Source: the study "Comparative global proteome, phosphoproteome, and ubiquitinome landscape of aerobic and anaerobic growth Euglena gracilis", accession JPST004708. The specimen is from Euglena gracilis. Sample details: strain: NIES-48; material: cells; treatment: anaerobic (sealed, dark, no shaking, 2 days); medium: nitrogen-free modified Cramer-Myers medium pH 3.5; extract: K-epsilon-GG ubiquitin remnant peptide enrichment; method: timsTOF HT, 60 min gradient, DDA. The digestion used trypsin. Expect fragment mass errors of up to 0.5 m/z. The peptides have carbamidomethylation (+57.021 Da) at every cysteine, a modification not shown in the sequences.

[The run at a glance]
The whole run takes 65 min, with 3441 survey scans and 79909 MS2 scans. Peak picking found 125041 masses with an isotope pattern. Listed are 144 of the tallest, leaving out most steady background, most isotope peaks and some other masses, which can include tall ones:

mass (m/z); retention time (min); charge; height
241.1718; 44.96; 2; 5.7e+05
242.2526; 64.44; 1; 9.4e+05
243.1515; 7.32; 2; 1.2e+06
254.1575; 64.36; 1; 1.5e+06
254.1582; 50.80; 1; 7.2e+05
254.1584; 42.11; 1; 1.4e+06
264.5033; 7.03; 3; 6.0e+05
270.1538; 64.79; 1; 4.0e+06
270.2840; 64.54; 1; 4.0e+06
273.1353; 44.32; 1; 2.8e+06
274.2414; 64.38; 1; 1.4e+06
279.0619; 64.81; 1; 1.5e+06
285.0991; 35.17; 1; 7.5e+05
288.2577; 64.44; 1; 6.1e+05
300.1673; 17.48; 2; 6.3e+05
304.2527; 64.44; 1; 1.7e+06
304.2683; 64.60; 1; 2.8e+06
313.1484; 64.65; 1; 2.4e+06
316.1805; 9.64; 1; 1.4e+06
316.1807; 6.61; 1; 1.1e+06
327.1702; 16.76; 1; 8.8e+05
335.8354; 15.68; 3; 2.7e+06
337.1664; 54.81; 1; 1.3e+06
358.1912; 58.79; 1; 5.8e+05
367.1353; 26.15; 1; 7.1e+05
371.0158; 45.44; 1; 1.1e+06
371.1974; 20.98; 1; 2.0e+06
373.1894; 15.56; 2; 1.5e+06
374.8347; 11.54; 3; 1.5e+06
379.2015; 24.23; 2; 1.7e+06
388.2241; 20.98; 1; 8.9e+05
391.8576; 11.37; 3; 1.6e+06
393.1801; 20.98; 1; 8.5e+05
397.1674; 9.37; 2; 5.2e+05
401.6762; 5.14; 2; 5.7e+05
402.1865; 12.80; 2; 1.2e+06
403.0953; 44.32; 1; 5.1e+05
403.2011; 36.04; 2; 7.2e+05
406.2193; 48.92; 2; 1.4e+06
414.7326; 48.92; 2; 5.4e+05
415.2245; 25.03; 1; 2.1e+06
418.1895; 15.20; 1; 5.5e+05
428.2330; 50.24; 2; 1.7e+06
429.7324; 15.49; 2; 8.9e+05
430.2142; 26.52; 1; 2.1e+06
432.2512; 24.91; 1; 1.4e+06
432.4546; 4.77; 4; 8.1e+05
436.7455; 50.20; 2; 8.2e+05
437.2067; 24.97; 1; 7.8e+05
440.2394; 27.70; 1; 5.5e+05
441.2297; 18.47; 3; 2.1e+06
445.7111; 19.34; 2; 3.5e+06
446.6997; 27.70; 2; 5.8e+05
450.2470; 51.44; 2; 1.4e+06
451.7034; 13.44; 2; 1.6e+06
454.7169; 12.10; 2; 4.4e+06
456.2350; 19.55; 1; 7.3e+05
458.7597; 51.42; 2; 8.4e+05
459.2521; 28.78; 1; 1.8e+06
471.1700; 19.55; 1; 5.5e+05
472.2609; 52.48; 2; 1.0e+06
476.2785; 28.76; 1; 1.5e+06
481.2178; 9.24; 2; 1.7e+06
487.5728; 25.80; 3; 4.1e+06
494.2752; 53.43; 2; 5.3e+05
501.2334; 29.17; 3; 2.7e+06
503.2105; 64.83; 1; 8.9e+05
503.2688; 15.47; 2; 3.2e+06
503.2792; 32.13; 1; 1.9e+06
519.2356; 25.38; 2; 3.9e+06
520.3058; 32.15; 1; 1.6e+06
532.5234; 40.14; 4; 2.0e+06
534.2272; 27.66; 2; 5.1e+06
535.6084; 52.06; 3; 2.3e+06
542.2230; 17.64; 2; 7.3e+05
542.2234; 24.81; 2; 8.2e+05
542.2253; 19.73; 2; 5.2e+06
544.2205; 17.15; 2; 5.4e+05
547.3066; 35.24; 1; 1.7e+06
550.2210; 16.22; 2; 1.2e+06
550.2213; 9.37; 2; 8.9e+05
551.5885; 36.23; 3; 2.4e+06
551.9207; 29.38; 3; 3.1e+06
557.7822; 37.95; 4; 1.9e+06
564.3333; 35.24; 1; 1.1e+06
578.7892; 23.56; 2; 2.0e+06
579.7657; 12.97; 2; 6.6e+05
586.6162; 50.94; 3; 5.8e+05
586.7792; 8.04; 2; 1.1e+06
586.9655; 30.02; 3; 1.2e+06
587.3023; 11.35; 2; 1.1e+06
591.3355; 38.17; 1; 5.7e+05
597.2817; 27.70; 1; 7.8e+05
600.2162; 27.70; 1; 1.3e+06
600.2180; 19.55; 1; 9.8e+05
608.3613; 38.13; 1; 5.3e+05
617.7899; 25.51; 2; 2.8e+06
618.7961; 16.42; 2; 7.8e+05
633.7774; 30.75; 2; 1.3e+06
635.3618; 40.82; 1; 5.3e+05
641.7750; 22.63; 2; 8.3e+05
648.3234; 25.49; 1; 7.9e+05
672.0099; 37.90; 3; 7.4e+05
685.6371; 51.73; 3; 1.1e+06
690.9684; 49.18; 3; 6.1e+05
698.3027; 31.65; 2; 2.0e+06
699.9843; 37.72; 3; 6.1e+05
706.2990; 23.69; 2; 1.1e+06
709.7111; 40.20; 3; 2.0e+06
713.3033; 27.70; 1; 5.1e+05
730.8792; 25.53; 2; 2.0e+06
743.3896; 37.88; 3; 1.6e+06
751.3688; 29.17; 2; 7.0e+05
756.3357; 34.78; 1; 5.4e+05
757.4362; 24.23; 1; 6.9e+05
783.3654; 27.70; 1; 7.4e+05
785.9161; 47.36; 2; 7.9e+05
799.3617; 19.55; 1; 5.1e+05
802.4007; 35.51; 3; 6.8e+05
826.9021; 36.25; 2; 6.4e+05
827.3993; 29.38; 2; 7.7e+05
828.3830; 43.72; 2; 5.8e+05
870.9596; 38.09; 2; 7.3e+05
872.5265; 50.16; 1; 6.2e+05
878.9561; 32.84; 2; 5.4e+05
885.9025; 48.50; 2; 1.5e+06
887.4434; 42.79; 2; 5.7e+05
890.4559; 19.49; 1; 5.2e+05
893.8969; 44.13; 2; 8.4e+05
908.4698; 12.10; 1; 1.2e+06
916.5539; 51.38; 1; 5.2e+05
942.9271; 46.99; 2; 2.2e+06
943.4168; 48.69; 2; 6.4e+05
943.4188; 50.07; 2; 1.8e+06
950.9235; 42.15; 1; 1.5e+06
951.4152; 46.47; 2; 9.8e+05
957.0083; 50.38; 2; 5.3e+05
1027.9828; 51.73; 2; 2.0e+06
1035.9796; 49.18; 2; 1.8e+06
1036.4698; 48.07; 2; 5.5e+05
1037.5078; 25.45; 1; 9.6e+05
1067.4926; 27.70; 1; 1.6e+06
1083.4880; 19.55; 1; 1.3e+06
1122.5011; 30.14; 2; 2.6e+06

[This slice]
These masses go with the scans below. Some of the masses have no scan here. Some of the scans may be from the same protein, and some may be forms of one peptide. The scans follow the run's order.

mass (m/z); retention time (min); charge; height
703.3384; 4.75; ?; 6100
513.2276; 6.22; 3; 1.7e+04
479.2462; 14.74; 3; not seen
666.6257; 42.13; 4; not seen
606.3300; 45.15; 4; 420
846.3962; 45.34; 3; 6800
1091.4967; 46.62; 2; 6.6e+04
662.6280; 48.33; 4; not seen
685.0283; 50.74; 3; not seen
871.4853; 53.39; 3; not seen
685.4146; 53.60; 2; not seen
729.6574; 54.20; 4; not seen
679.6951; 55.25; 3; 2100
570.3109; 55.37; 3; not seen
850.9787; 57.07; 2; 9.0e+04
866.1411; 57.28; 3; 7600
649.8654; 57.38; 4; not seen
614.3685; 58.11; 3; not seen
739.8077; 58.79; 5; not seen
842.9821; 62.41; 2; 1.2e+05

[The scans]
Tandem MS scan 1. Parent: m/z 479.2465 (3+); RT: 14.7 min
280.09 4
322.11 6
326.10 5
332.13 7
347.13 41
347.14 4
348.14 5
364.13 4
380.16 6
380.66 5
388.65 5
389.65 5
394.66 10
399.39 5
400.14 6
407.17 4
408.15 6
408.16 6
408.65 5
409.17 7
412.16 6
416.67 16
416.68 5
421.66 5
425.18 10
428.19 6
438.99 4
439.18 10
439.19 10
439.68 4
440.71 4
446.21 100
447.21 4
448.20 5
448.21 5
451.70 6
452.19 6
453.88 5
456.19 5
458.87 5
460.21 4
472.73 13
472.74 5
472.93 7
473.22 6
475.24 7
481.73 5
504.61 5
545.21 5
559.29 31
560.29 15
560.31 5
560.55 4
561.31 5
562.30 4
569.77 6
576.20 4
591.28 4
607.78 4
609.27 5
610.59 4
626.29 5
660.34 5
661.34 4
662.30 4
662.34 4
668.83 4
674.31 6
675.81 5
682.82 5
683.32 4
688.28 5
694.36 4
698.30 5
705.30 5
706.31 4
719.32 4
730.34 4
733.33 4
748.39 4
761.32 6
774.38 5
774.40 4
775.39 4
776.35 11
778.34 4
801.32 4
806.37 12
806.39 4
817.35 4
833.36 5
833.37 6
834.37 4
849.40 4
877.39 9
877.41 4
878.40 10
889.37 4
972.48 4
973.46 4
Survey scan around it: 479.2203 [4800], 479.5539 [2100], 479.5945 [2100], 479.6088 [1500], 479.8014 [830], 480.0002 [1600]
Proposed peptide: APEHLNNTLVGDR 0.99
From: Chloroplast light-harvesting complex I protein (Lhca9, A8HPE0, Euglena gracilis)
Fragment assignments:
m/z 347.13: y3+
m/z 446.21: y4+
m/z 559.29: y5+
m/z 660.34: y6+
m/z 774.38: y7+
m/z 662.34: b6+
m/z 776.35: b7+
m/z 877.39: b8+
m/z 439.18: b8++
m/z 447.21: y4+ M+1
m/z 560.29: y5+ M+1

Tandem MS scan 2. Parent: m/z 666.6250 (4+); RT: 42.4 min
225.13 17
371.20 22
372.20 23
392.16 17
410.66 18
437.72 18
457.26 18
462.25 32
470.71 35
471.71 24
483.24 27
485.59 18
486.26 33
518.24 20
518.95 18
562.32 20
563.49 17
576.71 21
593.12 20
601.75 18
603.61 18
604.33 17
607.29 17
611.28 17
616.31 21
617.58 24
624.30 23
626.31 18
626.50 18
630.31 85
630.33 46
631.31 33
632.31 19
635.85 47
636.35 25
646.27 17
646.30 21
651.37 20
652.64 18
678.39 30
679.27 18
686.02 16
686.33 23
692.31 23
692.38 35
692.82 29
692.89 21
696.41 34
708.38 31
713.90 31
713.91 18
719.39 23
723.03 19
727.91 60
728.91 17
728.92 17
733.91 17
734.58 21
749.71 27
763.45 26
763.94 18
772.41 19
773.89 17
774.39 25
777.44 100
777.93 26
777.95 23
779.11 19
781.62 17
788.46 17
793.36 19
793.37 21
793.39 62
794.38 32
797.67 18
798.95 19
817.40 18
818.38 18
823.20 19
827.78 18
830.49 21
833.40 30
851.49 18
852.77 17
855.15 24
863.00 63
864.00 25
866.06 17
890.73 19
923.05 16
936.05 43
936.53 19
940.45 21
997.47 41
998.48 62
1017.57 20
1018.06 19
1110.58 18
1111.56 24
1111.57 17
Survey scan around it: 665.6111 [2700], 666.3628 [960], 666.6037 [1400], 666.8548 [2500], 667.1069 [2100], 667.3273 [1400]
Proposed peptide: LKELKNGRLAM(ox)IAVLGFYFQHAK 0.99
From: Chloroplast light-harvesting complex I protein (Lhca9, A8HPE0, Euglena gracilis)
Fragment assignments:
m/z 483.24: y4+
m/z 630.31: y5+
m/z 793.39: y6+
m/z 940.45: y7+
m/z 997.47: y8+
m/z 1110.58: y9+
m/z 371.20: b3+
m/z 562.32: b10++
m/z 635.85: b11++
m/z 692.38: b12++
m/z 462.25: b12+++
m/z 777.44: b14++
m/z 936.05: b17++
m/z 1017.57: b18++
m/z 225.13: b2-NH3+
m/z 708.38: b6-H2O+
m/z 470.71: y7++ or b8++
m/z 727.91: b13++ or b19+++
m/z 863.00: y15++ or b16++
m/z 794.38: y6+ M+1

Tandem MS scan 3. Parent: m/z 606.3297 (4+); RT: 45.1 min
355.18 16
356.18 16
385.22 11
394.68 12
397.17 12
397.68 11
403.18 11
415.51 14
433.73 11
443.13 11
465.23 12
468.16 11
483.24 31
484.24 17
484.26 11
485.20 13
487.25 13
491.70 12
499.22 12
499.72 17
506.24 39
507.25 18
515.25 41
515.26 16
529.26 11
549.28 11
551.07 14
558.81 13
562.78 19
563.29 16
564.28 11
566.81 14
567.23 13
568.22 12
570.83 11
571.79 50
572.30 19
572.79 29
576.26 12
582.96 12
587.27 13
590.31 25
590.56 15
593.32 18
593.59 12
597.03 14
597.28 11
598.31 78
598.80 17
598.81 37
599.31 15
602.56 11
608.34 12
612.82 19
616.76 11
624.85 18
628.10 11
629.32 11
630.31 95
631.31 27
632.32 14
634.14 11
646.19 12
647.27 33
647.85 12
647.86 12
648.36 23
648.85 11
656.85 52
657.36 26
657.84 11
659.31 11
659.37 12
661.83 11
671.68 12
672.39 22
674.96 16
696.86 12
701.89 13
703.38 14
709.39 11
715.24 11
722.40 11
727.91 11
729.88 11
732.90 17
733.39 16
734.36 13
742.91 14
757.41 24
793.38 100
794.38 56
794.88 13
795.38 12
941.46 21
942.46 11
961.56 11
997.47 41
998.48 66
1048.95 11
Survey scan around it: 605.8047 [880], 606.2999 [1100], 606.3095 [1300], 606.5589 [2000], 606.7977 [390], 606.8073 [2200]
Compared with scan 2, this peptide measures about 241.18 Da lighter. The peaks in common include scan 2's y4+, y5+, y6+ and y8+. Shifted by that mass, divided by the ion's charge: scan 2's b11++ to 515.25 (b9++ here), b12++ to 571.79 (b10++ here), b14++ to 656.85 (b12++ here).
Proposed peptide: ELKNGRLAM(ox)IAVLGFYFQHAK 0.99
From: Chloroplast light-harvesting complex I protein (Lhca9, A8HPE0, Euglena gracilis)
Fragment assignments:
m/z 355.18: y3+
m/z 483.24: y4+
m/z 630.31: y5+
m/z 793.38: y6+
m/z 997.47: y8+
m/z 515.25: b9++
m/z 571.79: b10++
m/z 656.85: b12++
m/z 598.31: b11-H2O++ or b16+++
m/z 631.31: y5+ M+1
m/z 794.38: y6+ M+1

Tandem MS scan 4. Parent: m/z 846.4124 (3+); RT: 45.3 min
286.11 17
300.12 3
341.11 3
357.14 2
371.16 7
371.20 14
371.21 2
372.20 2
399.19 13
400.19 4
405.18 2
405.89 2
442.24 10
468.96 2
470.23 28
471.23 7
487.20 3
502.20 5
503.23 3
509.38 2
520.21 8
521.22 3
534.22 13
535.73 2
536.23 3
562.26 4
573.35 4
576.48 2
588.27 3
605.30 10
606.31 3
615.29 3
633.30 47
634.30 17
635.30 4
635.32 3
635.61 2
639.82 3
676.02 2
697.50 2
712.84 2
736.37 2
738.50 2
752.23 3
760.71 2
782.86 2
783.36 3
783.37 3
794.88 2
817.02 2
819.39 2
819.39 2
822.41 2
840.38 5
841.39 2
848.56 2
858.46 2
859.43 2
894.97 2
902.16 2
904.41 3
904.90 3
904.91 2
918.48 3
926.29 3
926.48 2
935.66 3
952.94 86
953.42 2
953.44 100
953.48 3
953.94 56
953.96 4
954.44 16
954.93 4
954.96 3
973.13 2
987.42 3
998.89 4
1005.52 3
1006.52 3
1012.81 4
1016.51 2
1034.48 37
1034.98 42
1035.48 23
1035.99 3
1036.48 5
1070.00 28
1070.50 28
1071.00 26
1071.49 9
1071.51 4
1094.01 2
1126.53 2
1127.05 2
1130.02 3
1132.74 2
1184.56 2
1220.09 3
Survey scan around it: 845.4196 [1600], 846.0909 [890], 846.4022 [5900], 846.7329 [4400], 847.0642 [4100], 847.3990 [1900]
Proposed peptide: VADIAYPGADPFEWSSEEAK(gg)LK 0.95
From: Chloroplast light-harvesting complex I protein (Lhca9, A8HPE0, Euglena gracilis)
Fragment assignments:
m/z 573.35: y4+
m/z 1005.52: y8+
m/z 782.86: y12++
m/z 904.41: y15++
m/z 953.44: y16++
m/z 1034.98: y17++
m/z 1070.00: y18++
m/z 1126.53: y19++
m/z 286.11: b3+
m/z 399.19: b4+
m/z 470.23: b5+
m/z 633.30: b6+
m/z 858.46: b9+
m/z 1070.50: b11+
m/z 615.29: b6-H2O+
m/z 371.20: a4+
m/z 442.24: a5+
m/z 605.30: a6+
m/z 400.19: b4+ M+1
m/z 471.23: b5+ M+1
m/z 634.30: b6+ M+1

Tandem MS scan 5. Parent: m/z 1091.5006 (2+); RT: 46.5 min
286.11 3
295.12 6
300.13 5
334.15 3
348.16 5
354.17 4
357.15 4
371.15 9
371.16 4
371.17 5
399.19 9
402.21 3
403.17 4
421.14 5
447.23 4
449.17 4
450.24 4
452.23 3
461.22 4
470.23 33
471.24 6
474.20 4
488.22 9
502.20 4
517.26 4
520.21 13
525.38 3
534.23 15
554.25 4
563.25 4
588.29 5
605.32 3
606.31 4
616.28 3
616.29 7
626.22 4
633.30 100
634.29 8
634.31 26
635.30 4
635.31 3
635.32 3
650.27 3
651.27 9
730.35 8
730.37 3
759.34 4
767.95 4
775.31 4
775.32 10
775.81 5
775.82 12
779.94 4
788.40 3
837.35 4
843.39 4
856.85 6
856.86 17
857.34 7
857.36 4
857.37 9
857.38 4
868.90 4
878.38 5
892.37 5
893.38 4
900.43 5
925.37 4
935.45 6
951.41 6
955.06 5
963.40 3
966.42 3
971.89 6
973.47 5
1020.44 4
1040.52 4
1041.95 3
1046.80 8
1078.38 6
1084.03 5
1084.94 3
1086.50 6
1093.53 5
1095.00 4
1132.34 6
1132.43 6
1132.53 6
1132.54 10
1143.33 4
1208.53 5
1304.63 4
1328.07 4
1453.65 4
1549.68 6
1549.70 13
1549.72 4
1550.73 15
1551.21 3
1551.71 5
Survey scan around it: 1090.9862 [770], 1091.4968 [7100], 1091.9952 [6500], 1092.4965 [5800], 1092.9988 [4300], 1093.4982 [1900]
Compared with scan 4, the neutral mass is about 355.23 Da lighter. Shared peaks include that scan's b3+, b4+, b5+ and b6+. Shifted by that mass, divided by the ion's charge: that scan's y8+ to 650.27 (y6+ here), y16++ to 775.82 (y14++ here), y18++ to 892.37 (y16++ here).
Proposed peptide: VADIAYPGADPFEWSSEEAK 0.90
From: Chloroplast light-harvesting complex I protein (Lhca9, A8HPE0, Euglena gracilis)
Fragment assignments:
m/z 563.25: y5+
m/z 650.27: y6+
m/z 1549.70: y14+
m/z 775.82: y14++
m/z 856.86: y15++
m/z 892.37: y16++
m/z 1041.95: y19++
m/z 286.11: b3+
m/z 399.19: b4+
m/z 470.23: b5+
m/z 633.30: b6+
m/z 730.35: b7+
m/z 973.47: b10+
m/z 452.23: b5-H2O+
m/z 371.15: a4+
m/z 759.34: a8+
m/z 471.24: b5+ M+1
m/z 634.29: b6+ M+1

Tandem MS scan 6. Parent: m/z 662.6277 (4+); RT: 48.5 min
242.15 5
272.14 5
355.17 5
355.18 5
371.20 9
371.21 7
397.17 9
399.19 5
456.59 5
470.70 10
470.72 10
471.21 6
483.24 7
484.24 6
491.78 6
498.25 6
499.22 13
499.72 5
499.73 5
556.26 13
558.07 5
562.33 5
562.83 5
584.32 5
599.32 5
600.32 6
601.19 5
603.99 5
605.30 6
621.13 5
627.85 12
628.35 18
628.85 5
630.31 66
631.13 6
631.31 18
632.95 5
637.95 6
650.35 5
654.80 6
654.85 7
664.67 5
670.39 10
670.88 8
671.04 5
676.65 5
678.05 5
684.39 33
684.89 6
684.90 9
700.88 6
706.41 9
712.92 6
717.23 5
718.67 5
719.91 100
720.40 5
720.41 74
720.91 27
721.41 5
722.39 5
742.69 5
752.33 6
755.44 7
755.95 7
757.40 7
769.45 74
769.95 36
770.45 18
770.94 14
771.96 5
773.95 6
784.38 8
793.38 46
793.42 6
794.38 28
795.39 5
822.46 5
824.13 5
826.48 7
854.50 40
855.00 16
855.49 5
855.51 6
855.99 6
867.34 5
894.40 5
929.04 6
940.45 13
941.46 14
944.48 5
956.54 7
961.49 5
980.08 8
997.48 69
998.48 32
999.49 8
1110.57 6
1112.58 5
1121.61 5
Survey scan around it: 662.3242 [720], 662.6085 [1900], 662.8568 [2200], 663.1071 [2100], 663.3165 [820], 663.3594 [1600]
Against scan 2, the neutral mass is about 15.99 Da lighter. Recurring here: scan 2's b3+, y4+, y5+, y6+, y7+, y8+ and y9+. Moved by the same mass, divided by the ion's charge: scan 2's b11++ to 628.35, b12++ to 684.39, b14++ to 769.45.
Proposed peptide: LKELKNGRLAMIAVLGFYFQHAK 0.99
From: Chloroplast light-harvesting complex I protein (Lhca9, A8HPE0, Euglena gracilis)
Fragment assignments:
m/z 355.18: y3+
m/z 483.24: y4+
m/z 630.31: y5+
m/z 793.38: y6+
m/z 397.17: y6++
m/z 940.45: y7+
m/z 997.48: y8+
m/z 499.22: y8++
m/z 1110.57: y9+
m/z 371.20: b3+
m/z 628.35: b11++
m/z 684.39: b12++
m/z 719.91: b13++
m/z 769.45: b14++
m/z 854.50: b16++
m/z 470.70: y7++ or b8++
m/z 631.13: y5+ M+1
m/z 998.48: y8+ M+1

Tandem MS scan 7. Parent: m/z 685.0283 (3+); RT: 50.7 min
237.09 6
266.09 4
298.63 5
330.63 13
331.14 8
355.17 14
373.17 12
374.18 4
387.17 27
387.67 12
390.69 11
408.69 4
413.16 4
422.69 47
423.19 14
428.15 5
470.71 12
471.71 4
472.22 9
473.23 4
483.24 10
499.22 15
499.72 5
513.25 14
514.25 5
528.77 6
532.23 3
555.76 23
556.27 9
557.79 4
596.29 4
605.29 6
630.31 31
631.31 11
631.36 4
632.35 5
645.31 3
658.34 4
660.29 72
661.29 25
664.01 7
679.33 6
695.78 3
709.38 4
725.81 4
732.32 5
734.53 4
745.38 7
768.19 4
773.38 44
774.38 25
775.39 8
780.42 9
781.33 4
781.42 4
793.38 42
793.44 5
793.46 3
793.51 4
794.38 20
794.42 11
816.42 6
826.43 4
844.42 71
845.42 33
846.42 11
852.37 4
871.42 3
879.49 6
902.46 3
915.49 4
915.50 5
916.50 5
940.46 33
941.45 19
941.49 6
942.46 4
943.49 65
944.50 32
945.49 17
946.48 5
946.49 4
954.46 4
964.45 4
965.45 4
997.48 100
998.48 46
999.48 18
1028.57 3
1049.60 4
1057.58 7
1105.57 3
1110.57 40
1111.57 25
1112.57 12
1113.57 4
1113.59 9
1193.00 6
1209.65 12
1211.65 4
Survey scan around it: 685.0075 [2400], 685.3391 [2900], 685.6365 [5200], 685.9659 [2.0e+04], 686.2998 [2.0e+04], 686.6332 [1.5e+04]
Relative to scan 3, the neutral mass is about 369.23 Da lighter. Shared peaks include scan 3's y3+, y4+, y5+, y6+ and y8+. Moved by the same mass, divided by the ion's charge: that scan's b9++ to 330.63 (b6++ here), b10++ to 387.17 (b7++ here), b12++ to 472.22 (b9++ here).
Proposed peptide: N(deam)GRLAM(ox)IAVLGFYFQHAK 0.90
From: Chloroplast light-harvesting complex I protein (Lhca9, A8HPE0, Euglena gracilis)
Fragment assignments:
m/z 355.17: y3+
m/z 483.24: y4+
m/z 630.31: y5+
m/z 793.38: y6+
m/z 940.46: y7+
m/z 470.71: y7++
m/z 997.48: y8+
m/z 499.22: y8++
m/z 1110.57: y9+
m/z 555.76: y9++
m/z 1209.65: y10+
m/z 605.29: y10++
m/z 513.25: b5+
m/z 660.29: b6+
m/z 330.63: b6++
m/z 773.38: b7+
m/z 387.17: b7++
m/z 844.42: b8+
m/z 422.69: b8++
m/z 943.49: b9+
m/z 472.22: b9++
m/z 528.77: b10++
m/z 826.43: b8-H2O+
m/z 514.25: b5+ M+1
m/z 631.31: y5+ M+1
m/z 661.29: b6+ M+1
m/z 774.38: b7+ M+1
m/z 845.42: b8+ M+1
m/z 941.45: y7+ M+1
m/z 944.50: b9+ M+1
m/z 998.48: y8+ M+1
m/z 1111.57: y9+ M+1

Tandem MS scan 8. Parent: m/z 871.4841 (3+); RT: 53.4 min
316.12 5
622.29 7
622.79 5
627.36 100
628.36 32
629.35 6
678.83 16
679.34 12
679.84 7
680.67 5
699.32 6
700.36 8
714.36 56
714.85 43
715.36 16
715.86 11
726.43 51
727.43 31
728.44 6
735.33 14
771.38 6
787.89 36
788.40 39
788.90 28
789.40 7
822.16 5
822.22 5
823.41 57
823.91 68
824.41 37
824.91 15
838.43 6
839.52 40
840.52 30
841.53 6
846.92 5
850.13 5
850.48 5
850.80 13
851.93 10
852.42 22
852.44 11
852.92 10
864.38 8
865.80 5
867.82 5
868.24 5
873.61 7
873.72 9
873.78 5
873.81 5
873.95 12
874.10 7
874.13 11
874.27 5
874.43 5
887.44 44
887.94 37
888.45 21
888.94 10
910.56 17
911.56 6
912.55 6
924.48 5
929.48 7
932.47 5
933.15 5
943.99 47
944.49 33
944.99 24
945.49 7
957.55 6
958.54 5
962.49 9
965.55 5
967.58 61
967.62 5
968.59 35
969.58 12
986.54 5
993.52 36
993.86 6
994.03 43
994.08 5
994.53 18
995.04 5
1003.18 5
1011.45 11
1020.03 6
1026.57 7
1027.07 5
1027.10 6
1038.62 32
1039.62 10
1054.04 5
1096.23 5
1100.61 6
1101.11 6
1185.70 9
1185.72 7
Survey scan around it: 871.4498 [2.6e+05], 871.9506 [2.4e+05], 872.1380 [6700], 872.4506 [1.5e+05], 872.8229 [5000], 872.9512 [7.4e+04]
Proposed peptide: VSEVFHGRLAM(ox)LAFAGALVPELLR 0.99
From: Chloroplast light-harvesting complex I protein (Lhca9, A8HPE0, Euglena gracilis)
Fragment assignments:
m/z 627.36: y5+
m/z 726.43: y6+
m/z 839.52: y7+
m/z 910.56: y8+
m/z 967.58: y9+
m/z 1038.62: y10+
m/z 1185.70: y11+
m/z 850.80: y16++
m/z 957.55: y18++
m/z 316.12: b3+
m/z 699.32: b6+
m/z 678.83: b12++
m/z 714.36: b13++
m/z 788.40: b14++
m/z 823.91: b15++
m/z 852.42: b16++
m/z 887.44: b17++
m/z 943.99: b18++
m/z 994.03: b19++
m/z 628.36: y5+ M+1
m/z 727.43: y6+ M+1
m/z 911.56: y8+ M+1
m/z 1039.62: y10+ M+1

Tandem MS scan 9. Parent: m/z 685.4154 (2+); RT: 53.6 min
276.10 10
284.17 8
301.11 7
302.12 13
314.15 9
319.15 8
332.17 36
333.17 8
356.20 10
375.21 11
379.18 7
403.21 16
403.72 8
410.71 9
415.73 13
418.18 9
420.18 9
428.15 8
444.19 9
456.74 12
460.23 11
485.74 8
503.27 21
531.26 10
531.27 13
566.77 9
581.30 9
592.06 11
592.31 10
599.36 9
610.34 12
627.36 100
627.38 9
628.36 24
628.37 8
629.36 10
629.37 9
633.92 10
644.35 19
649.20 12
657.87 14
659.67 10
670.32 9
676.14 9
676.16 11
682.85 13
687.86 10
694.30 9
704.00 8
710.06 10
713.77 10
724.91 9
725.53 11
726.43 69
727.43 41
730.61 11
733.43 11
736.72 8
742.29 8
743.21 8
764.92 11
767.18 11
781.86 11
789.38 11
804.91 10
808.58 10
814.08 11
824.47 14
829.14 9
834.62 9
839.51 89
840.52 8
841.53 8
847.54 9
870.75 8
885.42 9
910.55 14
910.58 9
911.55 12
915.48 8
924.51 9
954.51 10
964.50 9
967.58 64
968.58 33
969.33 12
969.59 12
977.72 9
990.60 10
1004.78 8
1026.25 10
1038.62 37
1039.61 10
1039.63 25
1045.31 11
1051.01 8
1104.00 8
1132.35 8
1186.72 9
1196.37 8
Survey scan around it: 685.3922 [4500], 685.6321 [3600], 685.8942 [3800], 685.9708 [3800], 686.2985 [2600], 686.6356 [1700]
Against scan 8, this peptide measures about 1242.61 Da lighter. Shared peaks include scan 8's y5+, y6+, y7+, y8+, y9+ and y10+.
Proposed peptide: LAFAGALVPELLR 0.99
From: Chloroplast light-harvesting complex I protein (Lhca9, A8HPE0, Euglena gracilis)
Fragment assignments:
m/z 627.36: y5+
m/z 726.43: y6+
m/z 839.51: y7+
m/z 910.55: y8+
m/z 967.58: y9+
m/z 1038.62: y10+
m/z 332.17: b3+
m/z 403.21: b4+
m/z 460.23: b5+
m/z 531.27: b6+
m/z 644.35: b7+
m/z 610.34: y5-NH3+
m/z 314.15: b3-H2O+
m/z 375.21: a4+
m/z 727.43: y6+ M+1
m/z 968.58: y9+ M+1
m/z 1039.61: y10+ M+1

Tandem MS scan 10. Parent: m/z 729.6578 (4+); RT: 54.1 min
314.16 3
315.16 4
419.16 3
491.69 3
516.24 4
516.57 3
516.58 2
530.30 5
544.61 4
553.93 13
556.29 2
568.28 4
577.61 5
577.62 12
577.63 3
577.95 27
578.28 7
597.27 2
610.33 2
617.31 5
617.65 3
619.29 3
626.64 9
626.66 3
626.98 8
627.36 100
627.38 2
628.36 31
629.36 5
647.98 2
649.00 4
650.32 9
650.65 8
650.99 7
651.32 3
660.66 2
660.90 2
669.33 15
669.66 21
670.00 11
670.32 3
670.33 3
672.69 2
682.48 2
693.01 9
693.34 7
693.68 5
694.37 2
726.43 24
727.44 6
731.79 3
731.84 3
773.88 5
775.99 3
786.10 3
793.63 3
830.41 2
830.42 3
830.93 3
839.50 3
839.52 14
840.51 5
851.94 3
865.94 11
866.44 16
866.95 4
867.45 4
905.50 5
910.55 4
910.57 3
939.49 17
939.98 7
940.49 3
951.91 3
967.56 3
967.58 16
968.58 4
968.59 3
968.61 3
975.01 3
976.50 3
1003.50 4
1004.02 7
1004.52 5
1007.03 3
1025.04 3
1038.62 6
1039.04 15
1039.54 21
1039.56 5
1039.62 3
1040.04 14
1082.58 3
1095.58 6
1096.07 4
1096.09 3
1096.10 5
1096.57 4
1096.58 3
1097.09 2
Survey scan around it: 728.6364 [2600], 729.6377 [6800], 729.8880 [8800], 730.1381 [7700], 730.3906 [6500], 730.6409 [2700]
Compared with scan 8, the neutral mass is about 303.17 Da heavier. Recurring here: scan 8's y5+, y6+, y7+, y8+, y9+ and y10+. Shifted by that mass, divided by the ion's charge: that scan's b3+ to 619.29 (b5+ here), b14++ to 939.49 (b16++ here).
Proposed peptide: FRVSEVFHGRLAM(ox)LAFAGALVPELLR 0.98
From: Chloroplast light-harvesting complex I protein (Lhca9, A8HPE0, Euglena gracilis)
Fragment assignments:
m/z 627.36: y5+
m/z 726.43: y6+
m/z 839.52: y7+
m/z 910.55: y8+
m/z 967.58: y9+
m/z 1038.62: y10+
m/z 619.29: b5+
m/z 553.93: b14+++
m/z 866.44: b15++
m/z 577.95: b15+++
m/z 939.49: b16++
m/z 626.64: b16+++
m/z 650.32: b17+++
m/z 669.66: b18+++
m/z 1039.54: b19++
m/z 693.01: b19+++
m/z 727.44: y6+ M+1
m/z 840.51: y7+ M+1
m/z 968.58: y9+ M+1

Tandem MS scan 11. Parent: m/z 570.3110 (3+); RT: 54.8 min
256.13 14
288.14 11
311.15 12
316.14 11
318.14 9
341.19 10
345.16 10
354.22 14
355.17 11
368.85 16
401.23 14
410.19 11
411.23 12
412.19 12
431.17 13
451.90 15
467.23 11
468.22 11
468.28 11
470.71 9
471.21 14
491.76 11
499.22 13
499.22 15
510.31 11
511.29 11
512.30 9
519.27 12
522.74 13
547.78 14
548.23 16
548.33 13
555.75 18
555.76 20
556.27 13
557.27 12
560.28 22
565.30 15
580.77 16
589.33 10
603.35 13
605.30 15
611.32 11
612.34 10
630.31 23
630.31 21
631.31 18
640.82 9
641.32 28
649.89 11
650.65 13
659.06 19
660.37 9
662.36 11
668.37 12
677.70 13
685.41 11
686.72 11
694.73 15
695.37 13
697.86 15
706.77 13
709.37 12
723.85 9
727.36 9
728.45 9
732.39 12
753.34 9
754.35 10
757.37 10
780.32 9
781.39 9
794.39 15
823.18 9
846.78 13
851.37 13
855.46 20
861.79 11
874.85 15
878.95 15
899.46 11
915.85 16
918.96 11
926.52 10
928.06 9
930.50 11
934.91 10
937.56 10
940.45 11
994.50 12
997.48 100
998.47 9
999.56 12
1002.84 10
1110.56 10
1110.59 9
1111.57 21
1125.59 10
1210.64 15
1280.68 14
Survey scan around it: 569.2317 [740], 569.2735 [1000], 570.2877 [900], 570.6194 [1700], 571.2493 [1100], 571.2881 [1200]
Against scan 6, the neutral mass is about 938.57 Da lighter. Recurring here: scan 6's y5+, y7+, y8+, y8++ and y9+.
Proposed peptide: LAMIAVLGFYFQHAK 0.99
From: Chloroplast light-harvesting complex I protein (Lhca9, A8HPE0, Euglena gracilis)
Fragment assignments:
m/z 630.31: y5+
m/z 940.45: y7+
m/z 470.71: y7++
m/z 997.48: y8+
m/z 499.22: y8++
m/z 1110.56: y9+
m/z 555.76: y9++
m/z 1280.68: y11+
m/z 640.82: y11++
m/z 316.14: b3+
m/z 411.23: b4-H2O+
m/z 288.14: a3+
m/z 998.47: y8+ M+1

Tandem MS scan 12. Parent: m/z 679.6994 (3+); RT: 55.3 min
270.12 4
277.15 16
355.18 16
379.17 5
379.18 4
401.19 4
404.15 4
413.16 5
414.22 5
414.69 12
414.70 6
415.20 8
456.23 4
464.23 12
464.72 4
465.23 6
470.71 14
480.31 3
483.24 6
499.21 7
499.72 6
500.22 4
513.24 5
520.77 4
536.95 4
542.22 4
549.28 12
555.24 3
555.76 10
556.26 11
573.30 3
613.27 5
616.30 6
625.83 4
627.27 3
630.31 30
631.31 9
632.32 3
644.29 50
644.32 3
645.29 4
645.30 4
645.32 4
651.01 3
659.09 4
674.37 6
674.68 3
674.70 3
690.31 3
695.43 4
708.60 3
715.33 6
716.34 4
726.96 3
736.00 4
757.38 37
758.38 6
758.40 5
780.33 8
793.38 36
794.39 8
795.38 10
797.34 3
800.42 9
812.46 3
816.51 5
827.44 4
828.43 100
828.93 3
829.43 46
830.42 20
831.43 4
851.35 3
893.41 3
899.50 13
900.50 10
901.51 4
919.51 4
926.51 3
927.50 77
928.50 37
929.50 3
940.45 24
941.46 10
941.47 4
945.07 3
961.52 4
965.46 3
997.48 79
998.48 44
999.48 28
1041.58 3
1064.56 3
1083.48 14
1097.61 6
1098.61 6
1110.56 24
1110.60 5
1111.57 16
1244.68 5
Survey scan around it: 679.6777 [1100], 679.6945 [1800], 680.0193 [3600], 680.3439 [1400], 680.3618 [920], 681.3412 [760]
Relative to scan 7, this peptide measures about 15.99 Da lighter. Recurring here: scan 7's y3+, y4+, y5+, y6+, y7+, y7++, y8+ and y9+. Shifted by that mass, divided by the ion's charge: that scan's b6+ to 644.29, b7+ to 757.38, b8+ to 828.43, b8++ to 414.69, b9+ to 927.50.
Proposed peptide: N(deam)GRLAMIAVLGFYFQHAK 0.98
From: Chloroplast light-harvesting complex I protein (Lhca9, A8HPE0, Euglena gracilis)
Fragment assignments:
m/z 355.18: y3+
m/z 483.24: y4+
m/z 630.31: y5+
m/z 793.38: y6+
m/z 940.45: y7+
m/z 470.71: y7++
m/z 997.48: y8+
m/z 1110.56: y9+
m/z 556.26: y9++
m/z 961.52: y17++
m/z 513.24: b5+
m/z 644.29: b6+
m/z 757.38: b7+
m/z 828.43: b8+
m/z 414.69: b8++
m/z 927.50: b9+
m/z 464.23: b9++
m/z 520.77: b10++
m/z 1097.61: b11+
m/z 549.28: b11++
m/z 1244.68: b12+
m/z 613.27: y5-NH3+
m/z 627.27: b6-NH3+
m/z 800.42: a8+
m/z 899.50: a9+
m/z 631.31: y5+ M+1
m/z 758.38: b7+ M+1
m/z 794.39: y6+ M+1
m/z 928.50: b9+ M+1
m/z 941.46: y7+ M+1
m/z 998.48: y8+ M+1

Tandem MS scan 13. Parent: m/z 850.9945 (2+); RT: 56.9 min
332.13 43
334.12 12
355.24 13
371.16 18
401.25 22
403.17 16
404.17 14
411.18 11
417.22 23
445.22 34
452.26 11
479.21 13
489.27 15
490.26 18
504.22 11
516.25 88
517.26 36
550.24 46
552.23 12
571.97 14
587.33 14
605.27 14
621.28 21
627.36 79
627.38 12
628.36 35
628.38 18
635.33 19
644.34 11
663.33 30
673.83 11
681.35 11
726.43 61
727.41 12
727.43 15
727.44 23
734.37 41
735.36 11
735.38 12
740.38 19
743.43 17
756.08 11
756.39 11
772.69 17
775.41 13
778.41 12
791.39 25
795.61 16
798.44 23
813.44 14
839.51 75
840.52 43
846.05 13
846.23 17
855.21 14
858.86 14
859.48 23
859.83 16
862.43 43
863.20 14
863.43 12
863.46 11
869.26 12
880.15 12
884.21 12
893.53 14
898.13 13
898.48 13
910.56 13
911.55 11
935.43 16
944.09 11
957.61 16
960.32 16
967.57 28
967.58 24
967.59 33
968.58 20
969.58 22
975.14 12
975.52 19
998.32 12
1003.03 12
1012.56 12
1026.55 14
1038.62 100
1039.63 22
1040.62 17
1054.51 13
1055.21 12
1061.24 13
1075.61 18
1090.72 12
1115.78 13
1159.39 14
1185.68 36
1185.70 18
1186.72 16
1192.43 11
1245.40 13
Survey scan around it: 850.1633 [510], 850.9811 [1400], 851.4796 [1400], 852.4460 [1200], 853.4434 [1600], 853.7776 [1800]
Compared with scan 8, this peptide measures about 911.46 Da lighter. Shared peaks include that scan's y5+, y6+, y7+, y8+, y9+, y10+ and y11+.
Proposed peptide: LAM(ox)LAFAGALVPELLR 0.99
From: Chloroplast light-harvesting complex I protein (Lhca9, A8HPE0, Euglena gracilis)
Fragment assignments:
m/z 401.25: y3+
m/z 627.36: y5+
m/z 726.43: y6+
m/z 839.51: y7+
m/z 910.56: y8+
m/z 967.59: y9+
m/z 1038.62: y10+
m/z 1185.68: y11+
m/z 332.13: b3+
m/z 445.22: b4+
m/z 516.25: b5+
m/z 663.33: b6+
m/z 734.37: b7+
m/z 791.39: b8+
m/z 862.43: b9+
m/z 975.52: b10+
m/z 893.53: y8-NH3+
m/z 417.22: a4+
m/z 635.33: a6+
m/z 517.26: b5+ M+1
m/z 727.41: y6+ M+1
m/z 735.36: b7+ M+1
m/z 840.52: y7+ M+1
m/z 968.58: y9+ M+1
m/z 1039.63: y10+ M+1

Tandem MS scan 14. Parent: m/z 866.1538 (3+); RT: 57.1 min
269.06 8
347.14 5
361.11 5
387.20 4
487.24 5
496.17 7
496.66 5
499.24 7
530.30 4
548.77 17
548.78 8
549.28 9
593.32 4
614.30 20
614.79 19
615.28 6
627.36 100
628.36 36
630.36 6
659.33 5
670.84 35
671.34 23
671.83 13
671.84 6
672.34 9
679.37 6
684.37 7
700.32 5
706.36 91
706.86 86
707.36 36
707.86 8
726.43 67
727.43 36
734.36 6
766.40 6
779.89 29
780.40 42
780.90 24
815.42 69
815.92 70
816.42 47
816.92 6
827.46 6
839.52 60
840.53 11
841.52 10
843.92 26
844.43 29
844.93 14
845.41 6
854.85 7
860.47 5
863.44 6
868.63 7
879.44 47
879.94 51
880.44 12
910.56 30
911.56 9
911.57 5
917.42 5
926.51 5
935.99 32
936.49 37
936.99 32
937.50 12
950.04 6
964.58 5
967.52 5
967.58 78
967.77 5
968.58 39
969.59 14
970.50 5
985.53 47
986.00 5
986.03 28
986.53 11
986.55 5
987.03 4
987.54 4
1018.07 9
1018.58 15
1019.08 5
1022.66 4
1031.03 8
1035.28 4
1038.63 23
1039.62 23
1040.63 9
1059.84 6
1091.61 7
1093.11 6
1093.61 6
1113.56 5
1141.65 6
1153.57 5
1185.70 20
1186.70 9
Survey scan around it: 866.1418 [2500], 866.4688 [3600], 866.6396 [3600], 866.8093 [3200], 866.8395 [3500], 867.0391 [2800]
Against scan 8, this peptide measures about 15.99 Da lighter. Shared peaks include scan 8's y5+, y6+, y7+, y8+, y9+, y10+ and y11+. Moved by the same mass, divided by the ion's charge: that scan's b12++ to 670.84, b13++ to 706.36, b14++ to 780.40, b15++ to 815.92, b16++ to 844.43.
Proposed peptide: VSEVFHGRLAMLAFAGALVPELLR 0.99
From: Chloroplast light-harvesting complex I protein (Lhca9, A8HPE0, Euglena gracilis)
Fragment assignments:
m/z 530.30: y4+
m/z 627.36: y5+
m/z 726.43: y6+
m/z 839.52: y7+
m/z 910.56: y8+
m/z 967.58: y9+
m/z 1038.63: y10+
m/z 1185.70: y11+
m/z 593.32: y11++
m/z 1018.58: y19++
m/z 1091.61: y20++
m/z 548.77: b10++
m/z 614.30: b11++
m/z 670.84: b12++
m/z 706.36: b13++
m/z 780.40: b14++
m/z 815.92: b15++
m/z 844.43: b16++
m/z 879.94: b17++
m/z 936.49: b18++
m/z 985.53: b19++
m/z 628.36: y5+ M+1
m/z 727.43: y6+ M+1
m/z 840.53: y7+ M+1
m/z 911.56: y8+ M+1
m/z 1186.70: y11+ M+1

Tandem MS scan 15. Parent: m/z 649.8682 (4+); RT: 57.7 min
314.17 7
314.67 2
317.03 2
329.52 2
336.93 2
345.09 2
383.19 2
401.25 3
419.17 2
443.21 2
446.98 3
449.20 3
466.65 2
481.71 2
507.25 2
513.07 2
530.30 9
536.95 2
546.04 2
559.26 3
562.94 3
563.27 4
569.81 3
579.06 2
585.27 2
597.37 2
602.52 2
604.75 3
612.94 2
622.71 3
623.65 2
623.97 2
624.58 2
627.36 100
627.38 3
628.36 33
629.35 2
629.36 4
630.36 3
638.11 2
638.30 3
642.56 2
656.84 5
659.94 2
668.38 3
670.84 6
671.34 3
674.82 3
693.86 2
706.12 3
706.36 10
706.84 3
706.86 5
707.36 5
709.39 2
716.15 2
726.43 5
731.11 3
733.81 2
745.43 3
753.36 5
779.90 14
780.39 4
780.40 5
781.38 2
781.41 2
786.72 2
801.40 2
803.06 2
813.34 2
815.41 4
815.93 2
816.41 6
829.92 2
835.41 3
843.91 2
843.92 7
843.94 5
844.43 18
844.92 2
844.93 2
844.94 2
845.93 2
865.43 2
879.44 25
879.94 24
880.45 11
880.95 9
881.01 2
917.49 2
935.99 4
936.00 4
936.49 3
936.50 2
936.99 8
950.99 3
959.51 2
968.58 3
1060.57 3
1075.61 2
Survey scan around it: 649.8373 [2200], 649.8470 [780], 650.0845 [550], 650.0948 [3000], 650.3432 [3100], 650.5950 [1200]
The same neutral mass as scan 14, at another charge. Recurring here: scan 14's b13++, b16++, y4+, y5+ and y6+.
Proposed peptide: VSEVFHGRLAMLAFAGALVPELLR 0.90
From: Chloroplast light-harvesting complex I protein (Lhca9, A8HPE0, Euglena gracilis)
Fragment assignments:
m/z 401.25: y3+
m/z 530.30: y4+
m/z 627.36: y5+
m/z 726.43: y6+
m/z 706.36: b13++
m/z 779.90: b14++
m/z 844.43: b16++
m/z 879.44: b17++

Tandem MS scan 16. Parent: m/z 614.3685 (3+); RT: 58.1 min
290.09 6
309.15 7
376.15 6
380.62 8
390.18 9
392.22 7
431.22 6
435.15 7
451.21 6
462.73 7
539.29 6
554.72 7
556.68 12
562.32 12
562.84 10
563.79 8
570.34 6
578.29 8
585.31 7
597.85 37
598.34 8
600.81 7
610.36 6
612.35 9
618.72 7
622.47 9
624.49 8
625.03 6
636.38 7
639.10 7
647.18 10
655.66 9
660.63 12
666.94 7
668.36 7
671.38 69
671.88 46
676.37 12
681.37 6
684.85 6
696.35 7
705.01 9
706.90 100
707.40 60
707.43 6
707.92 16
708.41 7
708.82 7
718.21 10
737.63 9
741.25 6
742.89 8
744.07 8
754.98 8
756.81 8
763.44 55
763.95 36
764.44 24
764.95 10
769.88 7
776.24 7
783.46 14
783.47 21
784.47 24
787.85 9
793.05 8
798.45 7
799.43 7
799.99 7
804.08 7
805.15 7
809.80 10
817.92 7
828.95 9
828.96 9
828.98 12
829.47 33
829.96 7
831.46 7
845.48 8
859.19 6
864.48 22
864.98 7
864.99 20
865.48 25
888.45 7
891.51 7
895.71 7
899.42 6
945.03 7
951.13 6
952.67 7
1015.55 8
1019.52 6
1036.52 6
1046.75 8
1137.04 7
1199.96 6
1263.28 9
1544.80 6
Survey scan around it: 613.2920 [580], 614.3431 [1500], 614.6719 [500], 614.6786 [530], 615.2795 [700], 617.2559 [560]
Proposed peptide: LAMLAFAGALVPELLRGV 0.75
From: Chloroplast light-harvesting complex I protein (Lhca9, A8HPE0, Euglena gracilis), if the peptide is right
Fragment assignments:
m/z 783.47: y7+
m/z 562.32: y11++
m/z 597.85: y12++
m/z 671.38: y13++
m/z 706.90: y14++
m/z 763.44: y15++
m/z 829.47: y16++
m/z 864.99: y17++
m/z 647.18: b6+
m/z 718.21: b7+
m/z 578.29: b12++
m/z 668.36: y6-H2O+
m/z 865.48: y8-NH3+

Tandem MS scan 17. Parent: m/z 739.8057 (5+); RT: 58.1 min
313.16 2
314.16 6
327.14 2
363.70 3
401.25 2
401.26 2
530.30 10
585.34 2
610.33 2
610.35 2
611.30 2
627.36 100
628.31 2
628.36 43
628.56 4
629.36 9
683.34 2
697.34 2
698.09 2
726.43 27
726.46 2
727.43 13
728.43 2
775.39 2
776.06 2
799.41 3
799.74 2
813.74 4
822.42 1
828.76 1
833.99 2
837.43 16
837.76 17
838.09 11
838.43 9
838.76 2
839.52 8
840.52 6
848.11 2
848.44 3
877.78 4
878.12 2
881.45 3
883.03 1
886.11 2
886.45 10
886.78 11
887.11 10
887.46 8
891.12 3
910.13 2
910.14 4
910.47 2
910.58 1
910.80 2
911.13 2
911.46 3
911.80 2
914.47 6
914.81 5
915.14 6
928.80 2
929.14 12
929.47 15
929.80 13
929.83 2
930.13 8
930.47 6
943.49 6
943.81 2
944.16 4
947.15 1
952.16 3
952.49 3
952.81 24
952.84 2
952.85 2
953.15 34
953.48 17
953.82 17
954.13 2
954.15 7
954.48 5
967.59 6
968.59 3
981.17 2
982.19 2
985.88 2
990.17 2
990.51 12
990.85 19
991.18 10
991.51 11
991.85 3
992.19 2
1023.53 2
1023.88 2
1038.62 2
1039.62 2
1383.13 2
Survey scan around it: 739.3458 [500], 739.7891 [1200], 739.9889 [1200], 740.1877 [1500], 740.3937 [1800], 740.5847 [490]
Against scan 15, this peptide measures about 1098.55 Da heavier. Recurring here: scan 15's y4+, y5+ and y6+.
Proposed peptide: DPNALERFRVSEVFHGRLAMLAFAGALVPELLR 0.90
From: Chloroplast light-harvesting complex I protein (Lhca9, A8HPE0, Euglena gracilis)
Fragment assignments:
m/z 530.30: y4+
m/z 627.36: y5+
m/z 314.16: y5++
m/z 726.43: y6+
m/z 363.70: y6++
m/z 910.47: y8+
m/z 967.59: y9+
m/z 943.49: b8+
m/z 837.76: b22+++
m/z 886.78: b23+++
m/z 929.47: b25+++
m/z 953.15: b26+++
m/z 990.85: b27+++
m/z 628.31: y5+ M+1
m/z 968.59: y9+ M+1

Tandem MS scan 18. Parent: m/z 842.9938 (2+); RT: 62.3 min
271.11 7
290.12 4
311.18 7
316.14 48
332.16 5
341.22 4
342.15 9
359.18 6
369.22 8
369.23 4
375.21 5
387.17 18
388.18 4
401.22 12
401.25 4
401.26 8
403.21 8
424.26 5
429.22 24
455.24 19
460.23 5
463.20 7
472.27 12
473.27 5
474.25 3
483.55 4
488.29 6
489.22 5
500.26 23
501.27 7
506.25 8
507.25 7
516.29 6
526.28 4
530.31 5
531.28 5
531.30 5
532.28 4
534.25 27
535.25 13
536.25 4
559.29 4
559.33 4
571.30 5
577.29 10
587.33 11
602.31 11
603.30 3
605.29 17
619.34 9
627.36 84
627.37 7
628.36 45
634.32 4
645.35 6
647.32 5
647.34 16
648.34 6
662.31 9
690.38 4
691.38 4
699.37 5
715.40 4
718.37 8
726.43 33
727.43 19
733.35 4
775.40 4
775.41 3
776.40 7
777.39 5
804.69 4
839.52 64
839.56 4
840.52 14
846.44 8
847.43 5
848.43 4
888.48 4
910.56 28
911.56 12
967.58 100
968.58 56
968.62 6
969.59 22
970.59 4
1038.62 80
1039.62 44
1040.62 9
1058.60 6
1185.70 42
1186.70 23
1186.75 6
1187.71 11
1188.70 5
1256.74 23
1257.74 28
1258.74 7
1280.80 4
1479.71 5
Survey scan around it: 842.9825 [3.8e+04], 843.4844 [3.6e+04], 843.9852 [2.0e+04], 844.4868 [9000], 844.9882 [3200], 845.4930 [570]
Compared with scan 13, the neutral mass is about 16.00 Da lighter. Recurring here: scan 13's y3+, y5+, y6+, y7+, y8+, y9+, y10+ and y11+. Shifted by that mass: that scan's b3+ to 316.14, b4+ to 429.22, b5+ to 500.26, b6+ to 647.34, b7+ to 718.37.
Proposed peptide: LAMLAFAGALVPELLR 0.99
From: Chloroplast light-harvesting complex I protein (Lhca9, A8HPE0, Euglena gracilis)
Fragment assignments:
m/z 401.22: y3+
m/z 530.31: y4+
m/z 627.36: y5+
m/z 726.43: y6+
m/z 839.52: y7+
m/z 910.56: y8+
m/z 967.58: y9+
m/z 1038.62: y10+
m/z 1185.70: y11+
m/z 1256.74: y12+
m/z 316.14: b3+
m/z 429.22: b4+
m/z 500.26: b5+
m/z 647.34: b6+
m/z 718.37: b7+
m/z 775.40: b8+
m/z 846.44: b9+
m/z 1058.60: b11+
m/z 271.11: y2-NH3+
m/z 472.27: a5+
m/z 619.34: a6+
m/z 690.38: a7+
m/z 501.27: b5+ M+1
m/z 648.34: b6+ M+1
m/z 727.43: y6+ M+1
m/z 847.43: b9+ M+1
m/z 911.56: y8+ M+1
m/z 968.58: y9+ M+1
m/z 1039.62: y10+ M+1
m/z 1186.70: y11+ M+1

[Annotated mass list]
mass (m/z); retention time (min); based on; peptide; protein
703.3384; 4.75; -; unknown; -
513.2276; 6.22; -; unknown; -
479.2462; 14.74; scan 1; APEHLNNTLVGDR; Lhca9
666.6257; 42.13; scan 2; LKELKNGRLAM(ox)IAVLGFYFQHAK; Lhca9
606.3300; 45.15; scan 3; ELKNGRLAM(ox)IAVLGFYFQHAK; Lhca9
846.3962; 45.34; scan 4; VADIAYPGADPFEWSSEEAK(gg)LK; Lhca9
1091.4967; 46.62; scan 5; VADIAYPGADPFEWSSEEAK; Lhca9
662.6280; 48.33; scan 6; LKELKNGRLAMIAVLGFYFQHAK; Lhca9
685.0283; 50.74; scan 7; N(deam)GRLAM(ox)IAVLGFYFQHAK; Lhca9
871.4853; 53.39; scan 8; VSEVFHGRLAM(ox)LAFAGALVPELLR; Lhca9
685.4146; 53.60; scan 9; LAFAGALVPELLR; Lhca9
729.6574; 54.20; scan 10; FRVSEVFHGRLAM(ox)LAFAGALVPELLR; Lhca9
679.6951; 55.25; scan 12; N(deam)GRLAMIAVLGFYFQHAK; Lhca9
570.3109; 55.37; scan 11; LAMIAVLGFYFQHAK; Lhca9
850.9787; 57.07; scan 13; LAM(ox)LAFAGALVPELLR; Lhca9
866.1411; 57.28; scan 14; VSEVFHGRLAMLAFAGALVPELLR; Lhca9
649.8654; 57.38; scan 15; VSEVFHGRLAMLAFAGALVPELLR; Lhca9
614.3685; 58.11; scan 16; LAMLAFAGALVPELLRGV (uncertain); Lhca9, if the peptide is right
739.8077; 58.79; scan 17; DPNALERFRVSEVFHGRLAMLAFAGALVPELLR; Lhca9
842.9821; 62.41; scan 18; LAMLAFAGALVPELLR; Lhca9

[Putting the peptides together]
- Scans 1, 2, 3, 4, 5, 6, 7, 8, 9, 10, 11, 12, 13, 14, 15, 17 and 18: 12 peptides of Chloroplast light-harvesting complex I protein (Lhca9, A8HPE0, Euglena gracilis). These scans cover residues 4-36, 88-130 and 183-195 of its 556 residues. Scan 16 may belong here too.